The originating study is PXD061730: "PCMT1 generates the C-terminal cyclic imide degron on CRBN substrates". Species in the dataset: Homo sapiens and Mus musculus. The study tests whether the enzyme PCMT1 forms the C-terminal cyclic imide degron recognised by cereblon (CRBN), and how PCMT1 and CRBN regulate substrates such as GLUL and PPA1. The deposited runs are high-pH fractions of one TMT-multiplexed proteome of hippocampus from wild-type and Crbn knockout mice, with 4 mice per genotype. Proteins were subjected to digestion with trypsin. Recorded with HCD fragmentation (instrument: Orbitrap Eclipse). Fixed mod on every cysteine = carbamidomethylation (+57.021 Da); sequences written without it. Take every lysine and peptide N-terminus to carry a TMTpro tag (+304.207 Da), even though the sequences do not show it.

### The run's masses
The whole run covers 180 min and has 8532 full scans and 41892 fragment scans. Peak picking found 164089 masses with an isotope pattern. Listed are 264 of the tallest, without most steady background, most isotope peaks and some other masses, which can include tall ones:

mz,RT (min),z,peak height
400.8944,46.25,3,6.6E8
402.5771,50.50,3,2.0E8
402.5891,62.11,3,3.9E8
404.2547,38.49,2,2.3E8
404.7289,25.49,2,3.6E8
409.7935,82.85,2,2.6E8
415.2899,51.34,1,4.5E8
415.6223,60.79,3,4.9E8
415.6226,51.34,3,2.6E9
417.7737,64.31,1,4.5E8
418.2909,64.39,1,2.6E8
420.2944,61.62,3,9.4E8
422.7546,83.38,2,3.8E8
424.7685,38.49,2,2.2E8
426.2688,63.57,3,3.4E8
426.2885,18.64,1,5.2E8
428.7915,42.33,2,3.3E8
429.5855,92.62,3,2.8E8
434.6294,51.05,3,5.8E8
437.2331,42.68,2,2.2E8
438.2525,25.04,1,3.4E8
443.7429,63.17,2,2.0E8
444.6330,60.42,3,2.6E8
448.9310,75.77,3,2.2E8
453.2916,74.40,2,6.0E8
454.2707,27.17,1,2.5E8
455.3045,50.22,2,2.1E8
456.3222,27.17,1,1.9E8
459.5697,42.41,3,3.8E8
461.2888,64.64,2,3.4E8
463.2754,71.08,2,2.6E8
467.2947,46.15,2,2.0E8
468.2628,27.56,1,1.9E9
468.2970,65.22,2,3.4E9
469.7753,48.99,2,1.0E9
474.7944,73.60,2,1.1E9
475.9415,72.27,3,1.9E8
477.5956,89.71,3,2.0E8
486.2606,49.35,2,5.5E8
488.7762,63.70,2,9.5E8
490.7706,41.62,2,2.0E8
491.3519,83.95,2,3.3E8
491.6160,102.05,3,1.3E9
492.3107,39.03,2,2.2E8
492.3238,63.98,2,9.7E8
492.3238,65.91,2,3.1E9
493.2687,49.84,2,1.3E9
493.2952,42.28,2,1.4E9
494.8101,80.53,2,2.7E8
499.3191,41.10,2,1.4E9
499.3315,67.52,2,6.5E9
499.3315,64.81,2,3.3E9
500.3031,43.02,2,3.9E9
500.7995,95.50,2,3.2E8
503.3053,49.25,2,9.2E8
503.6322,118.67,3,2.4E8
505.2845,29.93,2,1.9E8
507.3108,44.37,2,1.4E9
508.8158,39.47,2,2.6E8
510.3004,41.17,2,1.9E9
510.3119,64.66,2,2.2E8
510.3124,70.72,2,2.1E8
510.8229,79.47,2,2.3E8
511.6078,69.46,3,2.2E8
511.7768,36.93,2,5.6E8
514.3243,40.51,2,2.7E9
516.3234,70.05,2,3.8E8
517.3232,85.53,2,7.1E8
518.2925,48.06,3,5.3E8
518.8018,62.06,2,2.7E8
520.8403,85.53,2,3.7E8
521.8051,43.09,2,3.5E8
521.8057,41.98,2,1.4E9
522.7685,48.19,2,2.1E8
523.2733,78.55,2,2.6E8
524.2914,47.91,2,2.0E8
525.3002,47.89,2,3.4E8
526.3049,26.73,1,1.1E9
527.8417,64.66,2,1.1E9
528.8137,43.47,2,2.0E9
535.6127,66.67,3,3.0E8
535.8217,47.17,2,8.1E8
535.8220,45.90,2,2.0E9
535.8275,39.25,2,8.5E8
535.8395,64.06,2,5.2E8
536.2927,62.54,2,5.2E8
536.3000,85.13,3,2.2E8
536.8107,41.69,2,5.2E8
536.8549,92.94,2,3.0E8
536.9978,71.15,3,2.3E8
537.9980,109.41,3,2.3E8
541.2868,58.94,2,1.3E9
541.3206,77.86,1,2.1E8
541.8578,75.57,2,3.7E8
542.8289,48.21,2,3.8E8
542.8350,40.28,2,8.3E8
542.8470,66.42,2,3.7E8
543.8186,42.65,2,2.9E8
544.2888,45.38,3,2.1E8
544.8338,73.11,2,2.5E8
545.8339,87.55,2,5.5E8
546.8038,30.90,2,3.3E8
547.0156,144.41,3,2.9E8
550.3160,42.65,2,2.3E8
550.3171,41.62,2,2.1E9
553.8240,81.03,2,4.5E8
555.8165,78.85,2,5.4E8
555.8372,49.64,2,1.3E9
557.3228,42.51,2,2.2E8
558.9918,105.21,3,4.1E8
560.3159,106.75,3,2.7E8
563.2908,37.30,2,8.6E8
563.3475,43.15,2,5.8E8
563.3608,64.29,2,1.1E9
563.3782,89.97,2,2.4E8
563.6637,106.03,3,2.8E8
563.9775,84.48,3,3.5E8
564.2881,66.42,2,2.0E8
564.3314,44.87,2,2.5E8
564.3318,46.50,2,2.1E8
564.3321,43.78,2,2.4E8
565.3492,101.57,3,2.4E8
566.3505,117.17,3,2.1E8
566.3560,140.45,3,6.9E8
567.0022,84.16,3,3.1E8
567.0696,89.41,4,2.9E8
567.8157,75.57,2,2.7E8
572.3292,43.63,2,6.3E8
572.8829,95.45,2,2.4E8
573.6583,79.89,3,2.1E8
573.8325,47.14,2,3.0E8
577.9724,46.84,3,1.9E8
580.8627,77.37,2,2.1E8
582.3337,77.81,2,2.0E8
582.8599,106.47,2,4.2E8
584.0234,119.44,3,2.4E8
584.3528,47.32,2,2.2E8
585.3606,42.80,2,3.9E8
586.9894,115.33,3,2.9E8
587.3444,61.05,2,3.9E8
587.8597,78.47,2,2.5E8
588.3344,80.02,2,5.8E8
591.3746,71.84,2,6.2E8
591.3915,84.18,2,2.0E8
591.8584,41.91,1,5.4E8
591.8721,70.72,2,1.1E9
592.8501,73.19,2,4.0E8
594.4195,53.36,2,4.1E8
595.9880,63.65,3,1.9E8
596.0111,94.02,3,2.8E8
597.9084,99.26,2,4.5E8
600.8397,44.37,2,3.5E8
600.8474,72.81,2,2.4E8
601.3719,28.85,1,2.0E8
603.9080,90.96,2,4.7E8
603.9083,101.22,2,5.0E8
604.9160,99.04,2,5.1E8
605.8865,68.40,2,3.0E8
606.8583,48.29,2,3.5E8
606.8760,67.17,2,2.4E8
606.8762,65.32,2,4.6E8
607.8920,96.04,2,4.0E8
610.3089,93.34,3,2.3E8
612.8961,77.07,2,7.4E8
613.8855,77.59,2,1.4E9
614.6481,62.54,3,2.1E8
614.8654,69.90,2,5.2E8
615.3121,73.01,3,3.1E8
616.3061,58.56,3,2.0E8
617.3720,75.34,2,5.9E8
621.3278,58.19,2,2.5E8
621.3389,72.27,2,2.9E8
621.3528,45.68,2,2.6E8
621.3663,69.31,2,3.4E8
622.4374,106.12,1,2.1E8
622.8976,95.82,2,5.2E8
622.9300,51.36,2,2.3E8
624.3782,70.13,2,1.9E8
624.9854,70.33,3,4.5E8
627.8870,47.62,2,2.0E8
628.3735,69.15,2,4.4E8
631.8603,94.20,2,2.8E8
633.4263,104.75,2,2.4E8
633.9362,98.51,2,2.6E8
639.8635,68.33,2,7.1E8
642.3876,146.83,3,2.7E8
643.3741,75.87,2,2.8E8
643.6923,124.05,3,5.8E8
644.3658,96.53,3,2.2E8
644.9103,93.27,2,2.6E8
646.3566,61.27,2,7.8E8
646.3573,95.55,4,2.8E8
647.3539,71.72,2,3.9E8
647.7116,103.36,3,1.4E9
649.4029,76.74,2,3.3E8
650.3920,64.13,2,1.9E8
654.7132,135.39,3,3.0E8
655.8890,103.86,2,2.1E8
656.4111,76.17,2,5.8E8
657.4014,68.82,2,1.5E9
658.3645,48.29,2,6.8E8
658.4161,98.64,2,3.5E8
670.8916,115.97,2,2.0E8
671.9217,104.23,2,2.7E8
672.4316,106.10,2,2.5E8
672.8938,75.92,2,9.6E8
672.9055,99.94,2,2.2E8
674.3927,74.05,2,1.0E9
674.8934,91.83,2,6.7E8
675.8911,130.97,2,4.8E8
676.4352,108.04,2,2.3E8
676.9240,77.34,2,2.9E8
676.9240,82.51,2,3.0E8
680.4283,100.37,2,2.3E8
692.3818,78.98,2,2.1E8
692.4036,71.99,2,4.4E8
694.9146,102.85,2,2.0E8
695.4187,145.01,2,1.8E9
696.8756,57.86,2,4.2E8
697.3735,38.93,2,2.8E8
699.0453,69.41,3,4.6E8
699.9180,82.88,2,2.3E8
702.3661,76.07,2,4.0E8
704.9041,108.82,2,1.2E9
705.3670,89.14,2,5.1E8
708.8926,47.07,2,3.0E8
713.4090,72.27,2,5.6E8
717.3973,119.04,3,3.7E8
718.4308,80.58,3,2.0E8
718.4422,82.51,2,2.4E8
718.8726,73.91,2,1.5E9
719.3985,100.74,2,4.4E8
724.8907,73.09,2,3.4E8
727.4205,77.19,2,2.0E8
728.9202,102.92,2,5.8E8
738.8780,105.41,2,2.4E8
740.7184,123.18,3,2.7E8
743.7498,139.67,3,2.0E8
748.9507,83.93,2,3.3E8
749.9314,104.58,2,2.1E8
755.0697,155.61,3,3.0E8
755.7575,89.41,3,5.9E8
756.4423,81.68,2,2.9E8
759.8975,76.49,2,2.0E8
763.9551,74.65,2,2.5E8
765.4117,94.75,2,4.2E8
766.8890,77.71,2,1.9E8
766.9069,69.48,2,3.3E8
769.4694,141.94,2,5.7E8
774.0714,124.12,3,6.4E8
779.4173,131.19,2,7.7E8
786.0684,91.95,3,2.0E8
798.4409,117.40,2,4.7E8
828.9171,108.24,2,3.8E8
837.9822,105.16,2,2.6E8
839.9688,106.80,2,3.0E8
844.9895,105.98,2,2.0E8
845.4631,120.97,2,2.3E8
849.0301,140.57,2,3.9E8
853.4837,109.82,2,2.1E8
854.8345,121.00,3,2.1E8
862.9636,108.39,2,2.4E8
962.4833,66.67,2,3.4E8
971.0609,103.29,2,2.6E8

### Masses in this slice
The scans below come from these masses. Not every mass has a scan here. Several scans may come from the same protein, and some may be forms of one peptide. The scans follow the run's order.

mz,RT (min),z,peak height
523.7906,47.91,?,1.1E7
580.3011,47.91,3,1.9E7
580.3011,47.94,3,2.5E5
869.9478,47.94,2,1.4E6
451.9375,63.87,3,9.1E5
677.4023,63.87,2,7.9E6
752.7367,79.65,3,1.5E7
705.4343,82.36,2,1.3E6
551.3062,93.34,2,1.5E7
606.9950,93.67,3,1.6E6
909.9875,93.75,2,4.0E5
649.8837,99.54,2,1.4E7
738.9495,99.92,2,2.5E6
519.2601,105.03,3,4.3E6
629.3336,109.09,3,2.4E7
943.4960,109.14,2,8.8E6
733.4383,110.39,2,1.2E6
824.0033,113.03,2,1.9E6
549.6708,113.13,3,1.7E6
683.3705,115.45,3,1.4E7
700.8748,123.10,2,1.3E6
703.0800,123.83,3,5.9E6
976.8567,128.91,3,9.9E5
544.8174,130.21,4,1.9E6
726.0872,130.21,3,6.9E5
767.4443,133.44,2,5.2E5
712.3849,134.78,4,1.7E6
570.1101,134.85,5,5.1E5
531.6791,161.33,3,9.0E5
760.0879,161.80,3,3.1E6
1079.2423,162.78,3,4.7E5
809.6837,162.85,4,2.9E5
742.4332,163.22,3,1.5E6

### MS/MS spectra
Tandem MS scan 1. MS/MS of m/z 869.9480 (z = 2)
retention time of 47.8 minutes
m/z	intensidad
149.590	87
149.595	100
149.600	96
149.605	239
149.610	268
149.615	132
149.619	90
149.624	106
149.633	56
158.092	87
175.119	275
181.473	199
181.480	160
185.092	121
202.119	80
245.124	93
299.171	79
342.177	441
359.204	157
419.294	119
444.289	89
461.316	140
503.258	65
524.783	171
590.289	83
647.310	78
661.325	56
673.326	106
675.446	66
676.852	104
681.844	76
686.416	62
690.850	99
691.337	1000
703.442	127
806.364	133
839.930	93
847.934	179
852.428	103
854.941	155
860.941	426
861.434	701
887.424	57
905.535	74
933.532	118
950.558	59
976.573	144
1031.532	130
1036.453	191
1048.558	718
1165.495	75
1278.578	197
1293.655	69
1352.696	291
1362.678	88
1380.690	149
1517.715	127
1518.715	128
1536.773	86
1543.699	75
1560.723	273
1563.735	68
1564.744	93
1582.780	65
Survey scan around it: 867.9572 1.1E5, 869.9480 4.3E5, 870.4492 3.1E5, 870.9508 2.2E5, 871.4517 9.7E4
Peak annotations: y1 = 175.119, y3 = 359.204, y5 = 503.258, y6 = 590.289, y7 = 691.337, y8 = 806.364, y10 = 1036.453, y11 = 1165.495, y12 = 1278.578, b1 = 461.316, b3 = 703.442, b5 = 933.532, b6 = 1048.558, b6^2 = 524.783, b9 = 1293.655, b10 = 1380.690, b10^2 = 690.850, y1-NH3 = 158.092, y2-NH3 = 245.124, y3-NH3 = 342.177, y7-H2O = 673.326, b3-NH3 = 686.416, b6-NH3 = 1031.532, b10-H2O = 1362.678, b10-H2O^2 = 681.844, a3 = 675.446, a5 = 905.535, a10 = 1352.696, precursor-H2O^2 = 860.941, precursor-NH3^2 = 861.434, internal SP = 185.092
Best candidate: RLETEDTSGSPSR
Assignment confidence: firm
Source protein: Lamin-B2 (Lmnb2, P21619)

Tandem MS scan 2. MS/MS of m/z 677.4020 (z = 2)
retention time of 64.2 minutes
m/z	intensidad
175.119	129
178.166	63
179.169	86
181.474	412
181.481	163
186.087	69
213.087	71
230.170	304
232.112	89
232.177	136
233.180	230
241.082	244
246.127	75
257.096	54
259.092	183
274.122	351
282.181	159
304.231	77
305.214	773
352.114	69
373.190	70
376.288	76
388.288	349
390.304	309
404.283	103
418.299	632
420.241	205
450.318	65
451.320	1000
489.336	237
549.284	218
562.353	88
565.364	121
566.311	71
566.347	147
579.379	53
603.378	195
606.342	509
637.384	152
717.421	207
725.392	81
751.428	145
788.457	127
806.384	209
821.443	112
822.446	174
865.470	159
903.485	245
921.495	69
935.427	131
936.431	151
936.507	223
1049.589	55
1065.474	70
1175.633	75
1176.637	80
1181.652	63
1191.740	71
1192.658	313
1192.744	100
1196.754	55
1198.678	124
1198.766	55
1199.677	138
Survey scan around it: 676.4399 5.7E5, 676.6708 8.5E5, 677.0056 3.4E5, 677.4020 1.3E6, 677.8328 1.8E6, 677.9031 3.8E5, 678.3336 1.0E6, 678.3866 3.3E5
Peak annotations: y1 = 451.320, y2 = 566.347, y3 = 637.384, y4 = 751.428, y5 = 865.470, y6 = 936.507, b1 = 418.299, b2 = 489.336, b3 = 603.378, b4 = 717.421, b5 = 788.457, b6 = 903.485, a1 = 390.304, whole tag = 305.214
Best candidate: LANNADK
Assignment confidence: firm
Source protein: Transmembrane and coiled-coil domains protein 2 (Tmcc2, Q80W04)

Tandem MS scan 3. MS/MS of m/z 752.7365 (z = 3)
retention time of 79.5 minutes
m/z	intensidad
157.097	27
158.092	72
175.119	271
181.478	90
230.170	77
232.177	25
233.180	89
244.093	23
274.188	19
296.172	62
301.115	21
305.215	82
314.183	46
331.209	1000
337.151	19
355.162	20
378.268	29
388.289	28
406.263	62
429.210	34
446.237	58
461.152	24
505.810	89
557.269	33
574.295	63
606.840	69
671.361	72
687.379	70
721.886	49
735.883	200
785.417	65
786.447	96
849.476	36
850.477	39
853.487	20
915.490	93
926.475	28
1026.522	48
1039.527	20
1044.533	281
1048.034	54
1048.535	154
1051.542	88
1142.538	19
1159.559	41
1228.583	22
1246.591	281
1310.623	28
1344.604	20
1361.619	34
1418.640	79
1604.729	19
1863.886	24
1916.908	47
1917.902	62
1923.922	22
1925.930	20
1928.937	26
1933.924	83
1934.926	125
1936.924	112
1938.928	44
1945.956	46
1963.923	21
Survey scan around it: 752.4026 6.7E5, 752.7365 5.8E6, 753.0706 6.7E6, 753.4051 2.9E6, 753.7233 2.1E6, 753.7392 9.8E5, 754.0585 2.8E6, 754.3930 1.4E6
Peak annotations: y1 = 175.119, y2 = 274.188, y3 = 331.209, y4 = 446.237, y5 = 574.295, y6 = 687.379, y7 = 786.447, y8 = 915.490, y9 = 1044.533, y10 = 1159.559, y11 = 1246.591, y12 = 1361.619, y13 = 1418.640, b1 = 406.263, b4^2 = 505.810, b6^2 = 606.840, b7^2 = 671.361, b8^2 = 735.883, b9^2 = 785.417, y1-NH3 = 158.092, y3-NH3 = 314.183, y4-NH3 = 429.210, y5-NH3 = 557.269, y9-H2O = 1026.522, y10-NH3 = 1142.538, y11-H2O = 1228.583, y12-NH3 = 1344.604, a1 = 378.268, internal GV = 157.097, internal QD = 244.093, internal QDG = 301.115, internal SDEE = 461.152, whole tag = 305.215
Best candidate: TKGDSDEEVIQDGVR
Assignment confidence: firm
Source protein: Iron-sulfur cluster assembly 1 homolog, mitochondrial (Isca1, Q9D924)

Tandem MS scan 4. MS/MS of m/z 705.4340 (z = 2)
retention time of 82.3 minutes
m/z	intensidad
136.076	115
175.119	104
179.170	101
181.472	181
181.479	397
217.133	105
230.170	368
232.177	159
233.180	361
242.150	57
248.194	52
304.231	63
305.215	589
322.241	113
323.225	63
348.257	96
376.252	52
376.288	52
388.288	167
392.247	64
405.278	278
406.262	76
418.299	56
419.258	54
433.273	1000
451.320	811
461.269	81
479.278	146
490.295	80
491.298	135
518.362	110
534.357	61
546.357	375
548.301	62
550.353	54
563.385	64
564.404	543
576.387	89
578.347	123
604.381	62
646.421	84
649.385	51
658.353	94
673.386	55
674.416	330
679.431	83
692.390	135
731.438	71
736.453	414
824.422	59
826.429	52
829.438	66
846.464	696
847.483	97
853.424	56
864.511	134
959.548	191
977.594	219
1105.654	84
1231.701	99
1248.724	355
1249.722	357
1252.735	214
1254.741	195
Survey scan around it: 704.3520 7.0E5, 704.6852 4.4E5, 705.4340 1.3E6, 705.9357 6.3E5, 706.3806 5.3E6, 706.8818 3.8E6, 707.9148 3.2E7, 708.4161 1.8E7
Peak annotations: y1 = 451.320, y2 = 564.404, y3 = 679.431, y4 = 736.453, y5 = 864.511, y6 = 977.594, b1 = 433.273, b2 = 546.357, b3 = 674.416, b4 = 731.438, b5 = 846.464, b6 = 959.548, y5-NH3 = 847.483, b5-NH3 = 829.438, a1 = 405.278, a2 = 518.362, a3 = 646.421, internal LQ = 242.150, whole tag = 305.215
Best candidate: QLQGDLK
Assignment confidence: firm
Source protein: Zinc finger CCCH-type with G patch domain-containing protein (Zgpat, Q8VDM1)

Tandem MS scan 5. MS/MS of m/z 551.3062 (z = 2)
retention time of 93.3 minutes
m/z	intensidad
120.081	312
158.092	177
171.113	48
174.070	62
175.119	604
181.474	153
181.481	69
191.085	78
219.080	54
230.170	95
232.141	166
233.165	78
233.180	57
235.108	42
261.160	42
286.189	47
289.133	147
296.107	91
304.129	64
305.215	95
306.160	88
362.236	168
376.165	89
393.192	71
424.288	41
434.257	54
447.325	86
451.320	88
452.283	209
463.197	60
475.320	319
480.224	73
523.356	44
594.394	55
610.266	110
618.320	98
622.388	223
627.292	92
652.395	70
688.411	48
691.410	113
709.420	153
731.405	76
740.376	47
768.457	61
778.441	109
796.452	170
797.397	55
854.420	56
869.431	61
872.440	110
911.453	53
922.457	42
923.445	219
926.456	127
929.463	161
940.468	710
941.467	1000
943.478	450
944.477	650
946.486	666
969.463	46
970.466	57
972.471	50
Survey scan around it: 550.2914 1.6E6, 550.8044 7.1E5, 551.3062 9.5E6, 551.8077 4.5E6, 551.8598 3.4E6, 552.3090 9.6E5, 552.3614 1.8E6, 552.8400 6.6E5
Peak annotations: y1 = 175.119, y2 = 306.160, y3 = 393.192, y4 = 480.224, y5 = 627.292, y6 = 740.376, b1 = 362.236, b2 = 475.320, b3 = 622.388, b4 = 709.420, b5 = 796.452, y1-NH3 = 158.092, y2-NH3 = 289.133, y3-NH3 = 376.165, y4-NH3 = 463.197, y5-NH3 = 610.266, b4-H2O = 691.410, b5-H2O = 778.441, a2 = 447.325, a3 = 594.394, a5 = 768.457, imm(F) = 120.081, whole tag = 305.215
Best candidate: GIFSSMR
Assignment confidence: firm
Source protein: Isoform 2 of APC membrane recruitment protein 2 (Amer2, Q8CCJ4-2) (or a close relative)

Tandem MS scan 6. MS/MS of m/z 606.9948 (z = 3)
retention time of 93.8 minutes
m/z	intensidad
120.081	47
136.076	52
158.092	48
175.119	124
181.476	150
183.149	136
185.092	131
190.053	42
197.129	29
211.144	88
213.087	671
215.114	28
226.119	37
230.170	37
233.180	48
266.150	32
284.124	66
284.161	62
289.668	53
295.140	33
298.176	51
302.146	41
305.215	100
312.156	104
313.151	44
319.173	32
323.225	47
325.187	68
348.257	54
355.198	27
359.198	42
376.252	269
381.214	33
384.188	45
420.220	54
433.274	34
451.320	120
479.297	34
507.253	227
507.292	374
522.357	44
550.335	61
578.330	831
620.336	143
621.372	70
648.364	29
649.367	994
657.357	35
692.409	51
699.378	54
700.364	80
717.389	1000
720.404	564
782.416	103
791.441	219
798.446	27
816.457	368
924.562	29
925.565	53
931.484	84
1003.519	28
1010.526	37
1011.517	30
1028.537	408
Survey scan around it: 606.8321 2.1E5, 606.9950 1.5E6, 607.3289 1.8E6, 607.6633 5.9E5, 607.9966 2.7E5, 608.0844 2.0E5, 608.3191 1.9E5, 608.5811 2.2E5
Peak annotations: y1 = 175.119, y3 = 319.173, y4 = 420.220, y5 = 507.253, y6 = 620.336, y7 = 717.389, y7^2 = 359.198, y8 = 816.457, y9 = 931.484, y10 = 1028.537, b1 = 376.252, b2 = 507.292, b3 = 578.330, b4 = 649.367, b5 = 720.404, b6 = 791.441, b8 = 1003.519, y1-NH3 = 158.092, y2-NH3 = 215.114, y3-NH3 = 302.146, y7-H2O = 699.378, y7-NH3 = 700.364, y8-H2O = 798.446, y10-H2O = 1010.526, y10-NH3 = 1011.517, a1 = 348.257, a2 = 479.297, a3 = 550.335, a4 = 621.372, a5 = 692.409, internal PL-CO = 183.149, internal PD-CO = 185.092, internal VP = 197.129, internal PL = 211.144, internal PD = 213.087, internal APD = 284.124, internal PLS = 298.176, internal PDV = 312.156, whole tag = 305.215
Best candidate: AMAAAAPDVPLSTSGR
Assignment confidence: firm
Source protein: PH domain leucine-rich repeat-containing protein phosphatase 1 (Phlpp1, Q8CHE4)

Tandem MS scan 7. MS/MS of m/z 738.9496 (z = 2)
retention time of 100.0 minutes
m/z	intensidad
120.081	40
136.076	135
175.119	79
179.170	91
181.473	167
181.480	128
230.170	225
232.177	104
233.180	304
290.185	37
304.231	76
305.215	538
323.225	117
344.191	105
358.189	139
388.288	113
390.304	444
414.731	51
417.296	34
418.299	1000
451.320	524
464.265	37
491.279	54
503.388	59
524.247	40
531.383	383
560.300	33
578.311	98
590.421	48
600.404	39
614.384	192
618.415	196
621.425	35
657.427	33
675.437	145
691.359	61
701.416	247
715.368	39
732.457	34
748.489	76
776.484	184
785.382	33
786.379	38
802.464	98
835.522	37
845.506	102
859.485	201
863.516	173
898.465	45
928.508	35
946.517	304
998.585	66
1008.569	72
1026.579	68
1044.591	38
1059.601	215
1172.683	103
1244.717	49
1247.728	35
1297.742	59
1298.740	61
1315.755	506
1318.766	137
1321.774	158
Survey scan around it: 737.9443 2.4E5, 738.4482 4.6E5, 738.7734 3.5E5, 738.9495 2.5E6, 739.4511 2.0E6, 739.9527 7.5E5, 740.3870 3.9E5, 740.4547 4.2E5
Peak annotations: y1 = 451.320, y2 = 614.384, y3 = 701.416, y6 = 946.517, y7 = 1059.601, b1 = 418.299, b2 = 531.383, b5 = 776.484, b6 = 863.516, b7 = 1026.579, y6-H2O = 928.508, b6-H2O = 845.506, b7-H2O = 1008.569, a1 = 390.304, a2 = 503.388, a5 = 748.489, a6 = 835.522, a7 = 998.585, imm(Y) = 136.076, whole tag = 305.215
Best candidate: LLTGSSYK
Assignment confidence: tentative
Source protein: CB1 cannabinoid receptor-interacting protein 1 (Cnrip1, Q5M8N0), if the peptide is right

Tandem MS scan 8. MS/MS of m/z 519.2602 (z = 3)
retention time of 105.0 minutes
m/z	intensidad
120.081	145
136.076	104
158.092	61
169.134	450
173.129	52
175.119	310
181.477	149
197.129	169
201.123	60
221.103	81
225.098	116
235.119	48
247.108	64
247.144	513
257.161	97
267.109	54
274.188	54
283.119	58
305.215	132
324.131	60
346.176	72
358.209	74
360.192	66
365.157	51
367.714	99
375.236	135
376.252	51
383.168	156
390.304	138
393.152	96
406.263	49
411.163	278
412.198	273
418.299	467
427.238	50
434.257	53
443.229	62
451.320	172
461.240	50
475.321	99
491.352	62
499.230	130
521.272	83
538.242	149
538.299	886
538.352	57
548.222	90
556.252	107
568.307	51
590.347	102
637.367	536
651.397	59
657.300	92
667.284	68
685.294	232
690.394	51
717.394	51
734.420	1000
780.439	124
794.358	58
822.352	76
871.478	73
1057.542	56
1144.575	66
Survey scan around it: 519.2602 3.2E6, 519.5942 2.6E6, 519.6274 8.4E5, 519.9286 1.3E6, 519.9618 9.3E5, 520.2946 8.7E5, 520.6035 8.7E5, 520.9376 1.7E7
Peak annotations: nothing assigned
Best candidate: no peptide assigned

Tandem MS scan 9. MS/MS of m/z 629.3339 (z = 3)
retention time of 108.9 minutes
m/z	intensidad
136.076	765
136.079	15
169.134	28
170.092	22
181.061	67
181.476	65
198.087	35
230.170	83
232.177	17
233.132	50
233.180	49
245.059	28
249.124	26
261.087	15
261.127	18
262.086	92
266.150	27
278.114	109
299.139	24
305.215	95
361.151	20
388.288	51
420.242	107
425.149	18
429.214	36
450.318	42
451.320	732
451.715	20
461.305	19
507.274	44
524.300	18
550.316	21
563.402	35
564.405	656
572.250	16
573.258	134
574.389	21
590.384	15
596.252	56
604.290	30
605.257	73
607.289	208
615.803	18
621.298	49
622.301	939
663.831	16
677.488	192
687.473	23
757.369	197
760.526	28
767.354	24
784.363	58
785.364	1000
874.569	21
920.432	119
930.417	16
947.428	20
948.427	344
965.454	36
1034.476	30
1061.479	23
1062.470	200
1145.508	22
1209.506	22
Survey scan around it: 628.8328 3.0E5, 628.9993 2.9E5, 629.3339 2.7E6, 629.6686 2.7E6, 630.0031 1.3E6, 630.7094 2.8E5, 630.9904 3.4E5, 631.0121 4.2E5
Peak annotations: y1 = 451.320, y2 = 564.405, y3 = 677.488, b1 = 420.242, b2 = 507.274, b3 = 622.301, b4 = 785.364, b5 = 948.427, b6 = 1062.470, b7 = 1209.506, y4-CH4SO = 760.526, y5-CH4SO = 874.569, b3-H2O = 604.290, b4-H2O = 767.354, b5-H2O = 930.417, b7-CH4SO = 1145.508, a4 = 757.369, a5 = 920.432, a6 = 1034.476, internal M(+15.99)L-CO = 233.132, internal M(+15.99)L = 261.127, internal NM(+15.99) = 262.086, internal YN = 278.114, internal YNM(+15.99) = 425.149, imm(Y) = 136.076, whole tag = 305.215
Best candidate: DSDYYNM(+15.99)LLK
Assignment confidence: firm
Source protein: AP-2 complex subunit beta (Ap2b1, Q9DBG3)

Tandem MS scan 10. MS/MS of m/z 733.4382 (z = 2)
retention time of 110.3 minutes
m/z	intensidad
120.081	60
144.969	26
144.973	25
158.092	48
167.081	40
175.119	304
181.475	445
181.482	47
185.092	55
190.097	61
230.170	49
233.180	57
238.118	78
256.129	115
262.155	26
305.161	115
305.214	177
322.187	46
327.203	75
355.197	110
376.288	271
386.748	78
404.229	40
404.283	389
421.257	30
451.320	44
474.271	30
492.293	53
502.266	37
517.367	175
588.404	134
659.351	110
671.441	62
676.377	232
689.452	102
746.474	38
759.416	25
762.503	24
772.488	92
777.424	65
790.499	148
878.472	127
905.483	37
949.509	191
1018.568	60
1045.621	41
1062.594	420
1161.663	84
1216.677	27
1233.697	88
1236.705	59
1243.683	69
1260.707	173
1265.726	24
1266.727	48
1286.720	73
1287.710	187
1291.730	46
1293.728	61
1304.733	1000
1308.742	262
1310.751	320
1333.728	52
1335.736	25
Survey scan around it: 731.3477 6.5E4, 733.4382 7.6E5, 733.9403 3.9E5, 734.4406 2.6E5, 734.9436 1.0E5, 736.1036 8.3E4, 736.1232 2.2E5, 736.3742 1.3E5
Peak annotations: y1 = 175.119, y2 = 322.187, y3 = 421.257, y4 = 492.293, y6 = 676.377, y7 = 777.424, y8 = 878.472, y9 = 949.509, y10 = 1062.594, b1 = 404.283, b2 = 517.367, b3 = 588.404, b4 = 689.452, b5 = 790.499, b8 = 1045.621, y1-NH3 = 158.092, y2-NH3 = 305.161, y3-NH3 = 404.229, y6-NH3 = 659.351, y7-H2O = 759.416, b4-H2O = 671.441, b5-H2O = 772.488, a1 = 376.288, a5 = 762.503, internal PS-H2O = 167.081, internal PS = 185.092, internal PSA-H2O = 238.118, internal PSA = 256.129, internal PSAV = 355.197, internal PSAVF = 502.266, imm(F) = 120.081, whole tag = 305.214
Best candidate: VLATTPSAVFR
Assignment confidence: firm
Source protein: Aladin (Aaas, P58742)

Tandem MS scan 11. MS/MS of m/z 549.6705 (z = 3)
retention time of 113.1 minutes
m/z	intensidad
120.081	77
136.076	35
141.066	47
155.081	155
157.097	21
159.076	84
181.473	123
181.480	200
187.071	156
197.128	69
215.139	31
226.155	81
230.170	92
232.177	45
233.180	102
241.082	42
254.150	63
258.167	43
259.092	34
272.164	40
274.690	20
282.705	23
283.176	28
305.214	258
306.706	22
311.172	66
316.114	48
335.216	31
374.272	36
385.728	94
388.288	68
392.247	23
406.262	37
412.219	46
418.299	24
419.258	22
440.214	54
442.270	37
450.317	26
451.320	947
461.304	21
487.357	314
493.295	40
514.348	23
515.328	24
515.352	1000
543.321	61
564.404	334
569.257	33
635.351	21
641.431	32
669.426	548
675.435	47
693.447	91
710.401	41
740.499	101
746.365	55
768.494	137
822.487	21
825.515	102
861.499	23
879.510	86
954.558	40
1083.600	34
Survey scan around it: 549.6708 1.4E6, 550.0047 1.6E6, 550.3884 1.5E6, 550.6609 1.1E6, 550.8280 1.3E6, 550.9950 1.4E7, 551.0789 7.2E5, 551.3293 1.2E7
Peak annotations: y1 = 451.320, y2 = 564.404, y2^2 = 282.705, y3 = 693.447, y4 = 822.487, y5 = 879.510, b2 = 515.352, b4 = 669.426, b5 = 768.494, b6 = 825.515, b7 = 954.558, b8 = 1083.600, y3-H2O = 675.435, y5-H2O = 861.499, a1 = 374.272, a2 = 487.357, a4 = 641.431, a5 = 740.499, internal PG = 155.081, internal GV = 157.097, internal GE-CO = 159.076, internal GE = 187.071, internal EE-H2O = 241.082, internal PGV = 254.150, internal EE = 259.092, internal PGVG = 311.172, internal GEE = 316.114, internal PGVGE = 440.214, internal PGVGEE = 569.257, whole tag = 305.214
Best candidate: PLPGVGEELK
Assignment confidence: firm
Source protein: S-adenosylhomocysteine hydrolase-like protein 1 (Ahcyl1, Q80SW1)

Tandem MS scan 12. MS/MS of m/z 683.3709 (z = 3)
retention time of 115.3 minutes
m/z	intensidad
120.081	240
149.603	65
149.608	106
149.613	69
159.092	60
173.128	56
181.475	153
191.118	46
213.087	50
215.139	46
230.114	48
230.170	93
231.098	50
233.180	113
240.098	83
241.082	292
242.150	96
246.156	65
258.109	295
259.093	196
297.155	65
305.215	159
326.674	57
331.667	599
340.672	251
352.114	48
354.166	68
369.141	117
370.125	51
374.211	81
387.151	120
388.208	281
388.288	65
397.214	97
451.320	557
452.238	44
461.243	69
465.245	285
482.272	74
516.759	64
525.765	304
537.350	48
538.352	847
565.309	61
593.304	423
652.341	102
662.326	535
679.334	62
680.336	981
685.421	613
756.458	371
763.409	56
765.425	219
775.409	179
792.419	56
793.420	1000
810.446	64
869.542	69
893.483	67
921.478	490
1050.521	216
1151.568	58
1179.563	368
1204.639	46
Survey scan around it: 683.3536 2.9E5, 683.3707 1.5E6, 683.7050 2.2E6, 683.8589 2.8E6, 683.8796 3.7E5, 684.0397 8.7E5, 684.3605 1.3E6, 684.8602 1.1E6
Peak annotations: y1 = 451.320, y2 = 538.352, y3 = 685.421, y4 = 756.458, y5 = 869.542, b1 = 465.245, b2 = 593.304, b3 = 680.336, b4 = 793.420, b5 = 921.478, b6 = 1050.521, b7 = 1179.563, b3-H2O = 662.326, b4-H2O = 775.409, a2 = 565.309, a3 = 652.341, a4 = 765.425, a5 = 893.483, a7 = 1151.568, internal QE-CO = 230.114, internal EE-CO = 231.098, internal QE-H2O = 240.098, internal EE-H2O = 241.082, internal LQ = 242.150, internal QE = 258.109, internal EE = 259.093, internal QEE-H2O = 369.141, internal QEE = 387.151, imm(F) = 120.081, whole tag = 305.215
Best candidate: CQSLQEELAFSK
Assignment confidence: firm
Source protein: Lamin-B2 (Lmnb2, P21619)

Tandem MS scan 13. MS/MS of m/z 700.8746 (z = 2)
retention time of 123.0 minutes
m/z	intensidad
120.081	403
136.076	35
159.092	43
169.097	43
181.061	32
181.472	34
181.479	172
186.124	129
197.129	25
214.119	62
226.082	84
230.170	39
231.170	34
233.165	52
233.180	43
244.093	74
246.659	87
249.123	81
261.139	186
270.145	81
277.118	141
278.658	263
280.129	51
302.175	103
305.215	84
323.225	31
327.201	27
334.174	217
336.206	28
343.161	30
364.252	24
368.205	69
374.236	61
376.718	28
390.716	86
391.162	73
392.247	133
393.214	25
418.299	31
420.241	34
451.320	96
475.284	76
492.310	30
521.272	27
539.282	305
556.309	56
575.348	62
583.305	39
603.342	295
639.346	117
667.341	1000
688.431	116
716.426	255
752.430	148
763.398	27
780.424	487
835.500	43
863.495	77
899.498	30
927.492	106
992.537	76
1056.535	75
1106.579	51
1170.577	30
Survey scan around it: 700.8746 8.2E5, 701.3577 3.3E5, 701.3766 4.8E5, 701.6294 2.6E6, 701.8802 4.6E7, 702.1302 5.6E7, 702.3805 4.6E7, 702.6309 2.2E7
Peak annotations: y2 = 231.170, b1 = 392.247, b2 = 539.282, b3 = 667.341, b4 = 780.424, b5 = 927.492, b6 = 1056.535, b7 = 1170.577, y3-H2O = 327.201, b2-CH4SO = 475.284, b2-H2O = 521.272, b3-CH4SO = 603.342, b4-CH4SO = 716.426, b4-NH3 = 763.398, b5-CH4SO = 863.495, b6-CH4SO = 992.537, b7-CH4SO = 1106.579, a1 = 364.252, a3 = 639.346, a4 = 752.430, a5 = 899.498, internal NV-CO = 186.124, internal NV = 214.119, internal EN-H2O = 226.082, internal EN = 244.093, internal FE-CO = 249.123, internal FE = 277.118, internal ENV = 343.161, internal FEN = 391.162, imm(F) = 120.081, whole tag = 305.215
Best candidate: SM(+15.99)QLFENVI
Assignment confidence: firm
Source protein: Calsenilin (Kcnip3, Q9QXT8) (or a close relative)

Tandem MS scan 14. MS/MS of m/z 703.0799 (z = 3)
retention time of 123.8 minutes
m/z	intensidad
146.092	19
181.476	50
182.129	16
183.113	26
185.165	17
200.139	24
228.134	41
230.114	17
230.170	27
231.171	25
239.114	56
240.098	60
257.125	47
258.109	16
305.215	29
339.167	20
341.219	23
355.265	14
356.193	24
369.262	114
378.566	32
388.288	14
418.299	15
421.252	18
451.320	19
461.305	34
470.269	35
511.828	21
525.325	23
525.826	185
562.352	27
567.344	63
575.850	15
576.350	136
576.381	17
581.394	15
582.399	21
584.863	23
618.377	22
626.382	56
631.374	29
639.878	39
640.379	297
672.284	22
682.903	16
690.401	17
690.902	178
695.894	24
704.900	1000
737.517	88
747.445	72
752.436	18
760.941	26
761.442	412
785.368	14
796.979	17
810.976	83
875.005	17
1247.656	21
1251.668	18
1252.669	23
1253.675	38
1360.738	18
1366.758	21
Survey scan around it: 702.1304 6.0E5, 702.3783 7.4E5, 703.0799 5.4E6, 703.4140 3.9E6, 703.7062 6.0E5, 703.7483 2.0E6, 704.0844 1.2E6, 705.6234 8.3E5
Peak annotations: y2 = 231.171, b1 = 737.517, b1^2 = 369.262, b3^2 = 461.305, b4^2 = 525.826, b5^2 = 576.350, b6^2 = 640.379, b7^2 = 704.900, b8^2 = 761.442, b9^2 = 810.976, b10^2 = 875.005, y3-H2O = 341.219, b5-H2O^2 = 567.344, b6-H2O^2 = 631.374, b7-H2O^2 = 695.894, b8-H2O^2 = 752.436, internal VQ-CO = 200.139, internal VQ = 228.134, internal TQ = 230.114, internal QE-H2O = 240.098, internal QQ = 257.125, internal QE = 258.109, internal VQQ = 356.193, internal PSETQE = 672.284, whole tag = 305.215
Best candidate: KPSETQELVQQVL
Assignment confidence: firm
Source protein: AP-2 complex subunit beta (Ap2b1, Q9DBG3)

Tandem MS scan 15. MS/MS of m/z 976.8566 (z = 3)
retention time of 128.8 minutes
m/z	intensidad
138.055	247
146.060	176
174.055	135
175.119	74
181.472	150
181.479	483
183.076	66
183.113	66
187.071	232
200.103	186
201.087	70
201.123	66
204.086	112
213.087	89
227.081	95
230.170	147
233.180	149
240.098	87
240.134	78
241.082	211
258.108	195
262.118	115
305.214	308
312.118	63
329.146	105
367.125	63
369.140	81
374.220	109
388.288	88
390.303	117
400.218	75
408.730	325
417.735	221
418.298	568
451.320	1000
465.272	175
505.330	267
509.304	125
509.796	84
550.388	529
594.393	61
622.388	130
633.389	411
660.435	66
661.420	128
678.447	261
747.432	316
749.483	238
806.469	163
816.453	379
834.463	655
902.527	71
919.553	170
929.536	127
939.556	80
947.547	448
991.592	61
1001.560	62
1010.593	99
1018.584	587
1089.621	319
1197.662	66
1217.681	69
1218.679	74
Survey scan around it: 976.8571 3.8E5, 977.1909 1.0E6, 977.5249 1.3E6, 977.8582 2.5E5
Peak annotations: y1 = 451.320, y2 = 550.388, y3 = 678.447, y4 = 749.483, y5 = 939.556, y6 = 1010.593, b1 = 418.298, b2 = 505.330, b3 = 633.389, b4 = 747.432, b5 = 834.463, b6 = 947.547, b7 = 1018.584, b8 = 1089.621, b9 = 1217.681, y3-H2O = 660.435, y3-NH3 = 661.420, b5-H2O = 816.453, b6-H2O = 929.536, b7-NH3 = 1001.560, a1 = 390.303, a5 = 806.469, a6 = 919.553, internal EA-H2O = 183.076, internal SL-H2O = 183.113, internal EG = 187.071, internal AQ = 200.103, internal EA = 201.087, internal SL = 201.123, internal QE-H2O = 240.098, internal QE = 258.108, internal AW(+3.99) = 262.118, internal AQE = 329.146, whole tag = 305.214, b9 iso1 = 1218.679
Best candidate: LSQNSLAAQEEGSLGEAW(+3.99)AQVK
Assignment confidence: good
Source protein: Growth arrest-specific protein 7 (Gas7, Q60780)

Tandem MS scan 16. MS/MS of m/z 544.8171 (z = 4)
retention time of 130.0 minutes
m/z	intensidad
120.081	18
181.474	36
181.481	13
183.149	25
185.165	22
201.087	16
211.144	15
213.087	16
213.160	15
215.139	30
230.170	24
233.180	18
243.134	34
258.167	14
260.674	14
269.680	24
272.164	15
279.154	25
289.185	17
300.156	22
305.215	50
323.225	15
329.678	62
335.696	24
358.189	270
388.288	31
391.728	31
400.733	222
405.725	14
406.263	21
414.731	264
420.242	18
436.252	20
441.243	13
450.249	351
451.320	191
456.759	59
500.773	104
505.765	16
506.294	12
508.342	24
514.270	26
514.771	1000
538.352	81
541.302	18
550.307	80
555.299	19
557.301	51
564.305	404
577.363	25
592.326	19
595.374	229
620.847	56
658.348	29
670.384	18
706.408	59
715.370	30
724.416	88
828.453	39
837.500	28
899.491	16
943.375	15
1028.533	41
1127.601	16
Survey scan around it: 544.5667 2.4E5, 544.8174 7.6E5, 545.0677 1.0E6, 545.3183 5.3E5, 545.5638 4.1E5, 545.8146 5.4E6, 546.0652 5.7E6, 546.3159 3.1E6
Peak annotations: y1 = 451.320, y2 = 538.352, y2^2 = 269.680, y3 = 595.374, y4 = 724.416, y5 = 837.500, b1 = 406.263, b2^2 = 272.164, b3 = 658.348, b3^2 = 329.678, b4 = 715.370, b4^2 = 358.189, b5 = 828.453, b5^2 = 414.731, b6 = 899.491, b6^2 = 450.249, b7 = 1028.533, b7^2 = 514.771, b8 = 1127.601, b8^2 = 564.305, b9^2 = 620.847, b10^2 = 670.384, y2-H2O^2 = 260.674, y3-H2O = 577.363, y3-H2O^2 = 289.185, y4-H2O = 706.408, b5-H2O^2 = 405.725, b6-H2O^2 = 441.243, b7-H2O^2 = 505.765, b8-H2O^2 = 555.299, internal VL-CO = 185.165, internal AE = 201.087, internal VL = 213.160, internal LE-CO = 215.139, internal LE = 243.134, internal AEV = 300.156, whole tag = 305.215
Best candidate: THDGLAEVLVLEGSK
Assignment confidence: firm
Source protein: Isoform 2 of APC membrane recruitment protein 2 (Amer2, Q8CCJ4-2) (or a close relative)

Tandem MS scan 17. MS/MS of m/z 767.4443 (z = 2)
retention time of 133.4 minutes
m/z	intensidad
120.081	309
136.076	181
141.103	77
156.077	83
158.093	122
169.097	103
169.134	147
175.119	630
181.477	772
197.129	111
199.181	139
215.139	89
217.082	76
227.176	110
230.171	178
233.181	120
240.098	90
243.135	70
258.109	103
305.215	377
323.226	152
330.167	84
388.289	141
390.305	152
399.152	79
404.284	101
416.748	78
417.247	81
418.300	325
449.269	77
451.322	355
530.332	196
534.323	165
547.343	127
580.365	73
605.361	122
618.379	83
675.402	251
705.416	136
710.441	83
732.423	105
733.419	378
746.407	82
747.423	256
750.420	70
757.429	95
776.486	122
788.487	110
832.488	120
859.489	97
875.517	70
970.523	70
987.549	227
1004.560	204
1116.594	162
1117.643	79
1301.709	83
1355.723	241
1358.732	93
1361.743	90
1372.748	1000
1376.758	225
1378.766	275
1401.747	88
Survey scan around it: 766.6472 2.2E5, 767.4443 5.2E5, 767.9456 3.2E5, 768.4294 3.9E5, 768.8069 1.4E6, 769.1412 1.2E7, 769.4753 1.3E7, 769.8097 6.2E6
Peak annotations: y1 = 175.119, y3 = 417.247, y4 = 530.332, y6 = 746.407, y7 = 859.489, y8 = 987.549, y9 = 1116.594, b1 = 418.300, b2 = 547.343, b3 = 675.402, b4 = 788.487, b5 = 875.517, b6 = 1004.560, b7 = 1117.643, y1-NH3 = 158.093, y8-NH3 = 970.523, a1 = 390.305, internal LSE = 330.167, whole tag = 305.215
Best candidate: LEQLSEIIER
Assignment confidence: firm
Source protein: Snf2-related CREBBP activator protein (Srcap, A0A087WQ44)

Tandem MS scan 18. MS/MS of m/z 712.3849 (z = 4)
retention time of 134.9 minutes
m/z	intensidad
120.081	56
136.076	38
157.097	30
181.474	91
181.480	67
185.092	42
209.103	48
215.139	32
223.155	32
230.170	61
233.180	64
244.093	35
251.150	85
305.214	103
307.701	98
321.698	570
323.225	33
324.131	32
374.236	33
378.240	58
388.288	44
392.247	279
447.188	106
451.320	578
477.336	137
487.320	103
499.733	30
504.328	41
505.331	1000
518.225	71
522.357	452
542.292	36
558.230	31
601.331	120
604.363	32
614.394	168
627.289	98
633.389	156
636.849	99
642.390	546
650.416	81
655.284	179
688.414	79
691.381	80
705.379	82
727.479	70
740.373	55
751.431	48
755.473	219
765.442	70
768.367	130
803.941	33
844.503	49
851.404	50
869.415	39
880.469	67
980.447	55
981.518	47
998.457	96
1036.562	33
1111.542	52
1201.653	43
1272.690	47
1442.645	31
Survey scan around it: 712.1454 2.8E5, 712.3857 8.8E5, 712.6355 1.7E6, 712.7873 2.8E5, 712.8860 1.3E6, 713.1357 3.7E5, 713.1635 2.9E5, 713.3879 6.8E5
Peak annotations: y1 = 451.320, y2 = 522.357, y3 = 650.416, y4 = 765.442, y5 = 880.469, y6 = 981.518, b1 = 392.247, b2 = 505.331, b3 = 642.390, b3^2 = 321.698, b4 = 755.473, b4^2 = 378.240, b8 = 1201.653, b8^2 = 601.331, b9 = 1272.690, b9^2 = 636.849, b10^2 = 705.379, y3-NH3 = 633.389, b2-H2O = 487.320, a2 = 477.336, a3 = 614.394, a4 = 727.479, internal PS-CO = 157.097, internal PS = 185.092, internal AH = 209.103, internal LT = 215.139, internal LH-CO = 223.155, internal DQ = 244.093, internal LH = 251.150, internal DAH = 324.131, internal PSFD = 447.188, internal PSFDA = 518.225, internal PSFDAH = 655.284, imm(F) = 120.081, whole tag = 305.214
Best candidate: SLHLPSFDAHLTELTDDQAK
Assignment confidence: firm
Source protein: S-adenosylhomocysteine hydrolase-like protein 1 (Ahcyl1, Q80SW1)

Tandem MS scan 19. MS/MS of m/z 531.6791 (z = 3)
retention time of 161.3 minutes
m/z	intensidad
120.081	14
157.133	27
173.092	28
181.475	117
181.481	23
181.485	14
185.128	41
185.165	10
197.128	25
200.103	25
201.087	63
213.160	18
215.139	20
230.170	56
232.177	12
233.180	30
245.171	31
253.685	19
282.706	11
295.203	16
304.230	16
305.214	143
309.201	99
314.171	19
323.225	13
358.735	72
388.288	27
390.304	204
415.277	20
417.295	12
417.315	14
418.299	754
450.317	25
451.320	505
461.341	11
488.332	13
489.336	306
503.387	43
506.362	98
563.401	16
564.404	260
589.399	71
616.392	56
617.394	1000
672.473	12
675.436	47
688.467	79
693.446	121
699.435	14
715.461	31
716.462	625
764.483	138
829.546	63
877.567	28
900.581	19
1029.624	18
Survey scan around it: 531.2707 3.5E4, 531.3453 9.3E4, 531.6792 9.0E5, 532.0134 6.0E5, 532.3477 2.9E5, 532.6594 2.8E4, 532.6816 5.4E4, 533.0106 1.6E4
Peak annotations: y1 = 451.320, y2 = 564.404, y2^2 = 282.706, y3 = 693.446, y4 = 764.483, y5 = 877.567, b1 = 418.299, b2 = 489.336, b3 = 617.394, b4 = 716.462, b5 = 829.546, b6 = 900.581, b7 = 1029.624, y3-H2O = 675.436, b4-NH3 = 699.435, a1 = 390.304, a2 = 461.341, a3 = 589.399, a4 = 688.467, internal LA-CO = 157.133, internal AE-CO = 173.092, internal LA = 185.128, internal VL-CO = 185.165, internal AQ = 200.103, internal AE = 201.087, internal VL = 213.160, internal LAE = 314.171, whole tag = 305.214
Best candidate: IAQVLAELK
Assignment confidence: firm
Source protein: AP-2 complex subunit beta (Ap2b1, Q9DBG3) (or a close relative)

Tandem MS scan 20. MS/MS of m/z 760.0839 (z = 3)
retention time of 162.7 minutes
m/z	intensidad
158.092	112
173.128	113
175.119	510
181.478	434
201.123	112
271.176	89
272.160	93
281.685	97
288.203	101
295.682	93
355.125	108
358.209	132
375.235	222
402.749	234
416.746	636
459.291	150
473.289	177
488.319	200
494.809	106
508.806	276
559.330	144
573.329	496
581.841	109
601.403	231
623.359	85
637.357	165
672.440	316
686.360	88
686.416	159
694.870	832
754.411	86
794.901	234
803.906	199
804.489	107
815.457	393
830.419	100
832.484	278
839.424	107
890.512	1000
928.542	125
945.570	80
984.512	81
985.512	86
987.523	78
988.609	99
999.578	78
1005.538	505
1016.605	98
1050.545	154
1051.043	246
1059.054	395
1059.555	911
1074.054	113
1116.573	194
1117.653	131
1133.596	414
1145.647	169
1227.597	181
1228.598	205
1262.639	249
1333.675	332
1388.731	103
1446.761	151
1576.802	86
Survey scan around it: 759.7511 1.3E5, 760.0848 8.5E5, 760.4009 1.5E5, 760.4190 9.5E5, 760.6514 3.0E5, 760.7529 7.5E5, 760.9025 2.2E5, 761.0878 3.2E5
Peak annotations: y1 = 175.119, y2 = 288.203, y3 = 375.235, y4 = 488.319, y5 = 601.403, y6 = 672.440, y8 = 890.512, y9 = 1005.538, y10 = 1133.596, y11 = 1262.639, y12 = 1333.675, y13 = 1446.761, b2^2 = 295.682, b4 = 832.484, b4^2 = 416.746, b5 = 945.570, b5^2 = 473.289, b6 = 1016.605, b6^2 = 508.806, b7 = 1145.647, b7^2 = 573.329, b8^2 = 637.357, b9 = 1388.731, b9^2 = 694.870, b11^2 = 803.906, b12^2 = 839.424, y1-NH3 = 158.092, y2-NH3 = 271.176, y3-NH3 = 358.209, y9-H2O = 987.523, y10-NH3 = 1116.573, b3-NH3 = 686.416, b4-NH3 = 815.457, b5-NH3 = 928.542, b6-NH3 = 999.578, b9-NH3^2 = 686.360, b11-H2O^2 = 794.901, b12-H2O^2 = 830.419, a4 = 804.489, a6 = 988.609, a7 = 1117.653, precursor-NH3^3 = 754.411, internal IS-CO = 173.128, internal IS = 201.123, internal SAL = 272.160
Best candidate: REIEIAEQDMSALISLR
Assignment confidence: firm
Source protein: S-adenosylhomocysteine hydrolase-like protein 1 (Ahcyl1, Q80SW1)

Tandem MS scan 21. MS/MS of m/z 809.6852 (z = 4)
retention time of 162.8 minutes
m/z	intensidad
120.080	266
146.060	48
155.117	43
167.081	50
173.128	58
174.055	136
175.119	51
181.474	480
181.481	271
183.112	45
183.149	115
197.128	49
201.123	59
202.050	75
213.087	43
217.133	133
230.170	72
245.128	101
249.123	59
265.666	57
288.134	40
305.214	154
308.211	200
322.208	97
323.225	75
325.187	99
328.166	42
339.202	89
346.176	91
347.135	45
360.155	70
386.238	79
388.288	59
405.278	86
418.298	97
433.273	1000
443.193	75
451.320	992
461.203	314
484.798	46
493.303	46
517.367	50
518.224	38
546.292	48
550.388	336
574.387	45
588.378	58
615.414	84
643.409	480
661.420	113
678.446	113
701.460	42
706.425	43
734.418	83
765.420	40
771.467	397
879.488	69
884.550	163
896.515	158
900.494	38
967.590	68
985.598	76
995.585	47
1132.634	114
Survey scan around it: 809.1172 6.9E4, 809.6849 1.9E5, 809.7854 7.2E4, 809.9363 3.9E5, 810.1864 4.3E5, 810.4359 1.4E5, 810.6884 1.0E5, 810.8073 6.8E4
Peak annotations: y1 = 451.320, y2 = 550.388, y3 = 678.446, y4 = 896.515, y5 = 995.585, b1 = 433.273, b3 = 643.409, b4 = 771.467, b5 = 884.550, b6 = 985.598, b7 = 1132.634, y3-NH3 = 661.420, y4-NH3 = 879.488, b6-H2O = 967.590, a1 = 405.278, a3 = 615.414, internal TV-CO = 173.128, internal TV-H2O = 183.112, internal TV = 201.123, internal PF-CO = 217.133, internal PF = 245.128, internal FT = 249.123, internal PFT-H2O = 328.166, internal PIQ = 339.202, internal PFT = 346.176, internal W(+31.99)Q = 347.135, internal PFTD = 461.203, imm(F) = 120.080, whole tag = 305.214
Best candidate: QPIQITM(+15.99)PFTDIGTFETVW(+31.99)QVK
Assignment confidence: good
Source protein: CB1 cannabinoid receptor-interacting protein 1 (Cnrip1, Q5M8N0)

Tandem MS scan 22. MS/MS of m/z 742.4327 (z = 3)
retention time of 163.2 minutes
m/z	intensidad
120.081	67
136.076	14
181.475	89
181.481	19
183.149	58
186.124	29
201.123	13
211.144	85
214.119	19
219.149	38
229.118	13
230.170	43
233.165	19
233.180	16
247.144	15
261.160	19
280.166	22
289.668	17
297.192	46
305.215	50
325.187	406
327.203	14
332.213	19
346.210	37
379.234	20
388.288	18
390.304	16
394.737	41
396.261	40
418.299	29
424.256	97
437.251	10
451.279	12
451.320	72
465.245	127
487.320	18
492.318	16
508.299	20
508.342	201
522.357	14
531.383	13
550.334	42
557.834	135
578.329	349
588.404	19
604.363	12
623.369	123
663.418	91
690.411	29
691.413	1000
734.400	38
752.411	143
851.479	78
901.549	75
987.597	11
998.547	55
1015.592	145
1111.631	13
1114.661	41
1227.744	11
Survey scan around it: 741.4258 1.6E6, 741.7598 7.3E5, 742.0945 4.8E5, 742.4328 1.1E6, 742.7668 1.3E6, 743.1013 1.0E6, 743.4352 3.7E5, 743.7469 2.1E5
Peak annotations: y1 = 451.320, y2 = 508.342, y3 = 623.369, y4 = 752.411, y5 = 851.479, y6 = 998.547, y7 = 1111.631, b1 = 465.245, b2 = 578.329, b3 = 691.413, b5 = 901.549, b6 = 1015.592, b7 = 1114.661, b8 = 1227.744, y4-H2O = 734.400, a1 = 437.251, a2 = 550.334, a3 = 663.418, a6 = 987.597, internal IP-CO = 183.149, internal NV-CO = 186.124, internal VE-CO = 201.123, internal IP = 211.144, internal NV = 214.119, internal FV-CO = 219.149, internal VE = 229.118, internal LF-CO = 233.165, internal FV = 247.144, internal LF = 261.160, internal PLN = 325.187, internal LNV = 327.203, internal PLNV = 424.256, imm(F) = 120.081, whole tag = 305.215
Best candidate: CLIPLNVLFVEDGK
Assignment confidence: firm
Source protein: AP-2 complex subunit beta (Ap2b1, Q9DBG3)

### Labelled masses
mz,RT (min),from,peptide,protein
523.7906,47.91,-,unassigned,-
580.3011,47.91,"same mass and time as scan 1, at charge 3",RLETEDTSGSPSR,Lmnb2
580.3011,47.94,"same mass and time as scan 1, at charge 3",RLETEDTSGSPSR,Lmnb2
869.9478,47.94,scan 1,RLETEDTSGSPSR,Lmnb2
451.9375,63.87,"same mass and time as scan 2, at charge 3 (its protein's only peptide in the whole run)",LANNADK,Tmcc2 (rests on one peptide)
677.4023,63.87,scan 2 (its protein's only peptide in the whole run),LANNADK,Tmcc2 (rests on one peptide)
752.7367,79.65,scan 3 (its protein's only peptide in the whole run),TKGDSDEEVIQDGVR,Isca1 (rests on one peptide)
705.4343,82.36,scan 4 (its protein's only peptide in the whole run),QLQGDLK,Zgpat (rests on one peptide)
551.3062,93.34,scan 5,GIFSSMR,Amer2 (or a close relative)
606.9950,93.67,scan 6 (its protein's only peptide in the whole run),AMAAAAPDVPLSTSGR,Phlpp1 (rests on one peptide)
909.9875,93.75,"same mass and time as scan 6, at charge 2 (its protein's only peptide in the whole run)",AMAAAAPDVPLSTSGR,Phlpp1 (rests on one peptide)
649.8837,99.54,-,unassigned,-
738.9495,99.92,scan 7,LLTGSSYK (uncertain),"Cnrip1, if the peptide is right"
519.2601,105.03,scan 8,unassigned,-
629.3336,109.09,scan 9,DSDYYNM(+15.99)LLK,Ap2b1
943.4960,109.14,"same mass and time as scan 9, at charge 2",DSDYYNM(+15.99)LLK,Ap2b1
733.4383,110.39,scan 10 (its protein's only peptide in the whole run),VLATTPSAVFR,Aaas (rests on one peptide)
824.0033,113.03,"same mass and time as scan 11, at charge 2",PLPGVGEELK,Ahcyl1
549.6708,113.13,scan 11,PLPGVGEELK,Ahcyl1
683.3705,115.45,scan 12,CQSLQEELAFSK,Lmnb2
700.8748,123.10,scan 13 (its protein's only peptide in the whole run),SM(+15.99)QLFENVI,Kcnip3 (or a close relative) (rests on one peptide)
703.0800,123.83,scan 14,KPSETQELVQQVL,Ap2b1
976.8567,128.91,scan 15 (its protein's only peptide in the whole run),LSQNSLAAQEEGSLGEAW(+3.99)AQVK,Gas7 (rests on one peptide)
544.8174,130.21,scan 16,THDGLAEVLVLEGSK,Amer2 (or a close relative)
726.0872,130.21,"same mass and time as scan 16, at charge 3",THDGLAEVLVLEGSK,Amer2 (or a close relative)
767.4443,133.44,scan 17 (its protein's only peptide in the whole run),LEQLSEIIER,Srcap (rests on one peptide)
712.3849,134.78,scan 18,SLHLPSFDAHLTELTDDQAK,Ahcyl1
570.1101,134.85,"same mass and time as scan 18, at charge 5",SLHLPSFDAHLTELTDDQAK,Ahcyl1
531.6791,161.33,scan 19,IAQVLAELK,Ap2b1 (or a close relative)
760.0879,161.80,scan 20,REIEIAEQDMSALISLR,Ahcyl1
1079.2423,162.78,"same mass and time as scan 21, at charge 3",QPIQITM(+15.99)PFTDIGTFETVW(+31.99)QVK,Cnrip1
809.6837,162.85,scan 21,QPIQITM(+15.99)PFTDIGTFETVW(+31.99)QVK,Cnrip1
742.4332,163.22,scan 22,CLIPLNVLFVEDGK,Ap2b1

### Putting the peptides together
- Scans 1 and 12: 2 peptides of Lamin-B2 (Lmnb2, P21619). These scans cover residues 190-201 and 418-430 of its 596 residues.
- Scans 5 and 16: 2 peptides of Isoform 2 of APC membrane recruitment protein 2 (Amer2, Q8CCJ4-2). These scans cover residues 100-114 and 188-194 of its 546 residues. Each could also come from a close relative.
- Scans 9, 14, 19 and 22: 4 peptides of AP-2 complex subunit beta (Ap2b1, Q9DBG3). These scans cover residues 273-282, 351-359, 495-507 and 818-831 of its 937 residues. 1 of the peptides could also come from a close relative.
- Scans 11, 18 and 20: 3 peptides of S-adenosylhomocysteine hydrolase-like protein 1 (Ahcyl1, Q80SW1). These scans cover residues 8-17, 118-134 and 494-513 of its 530 residues.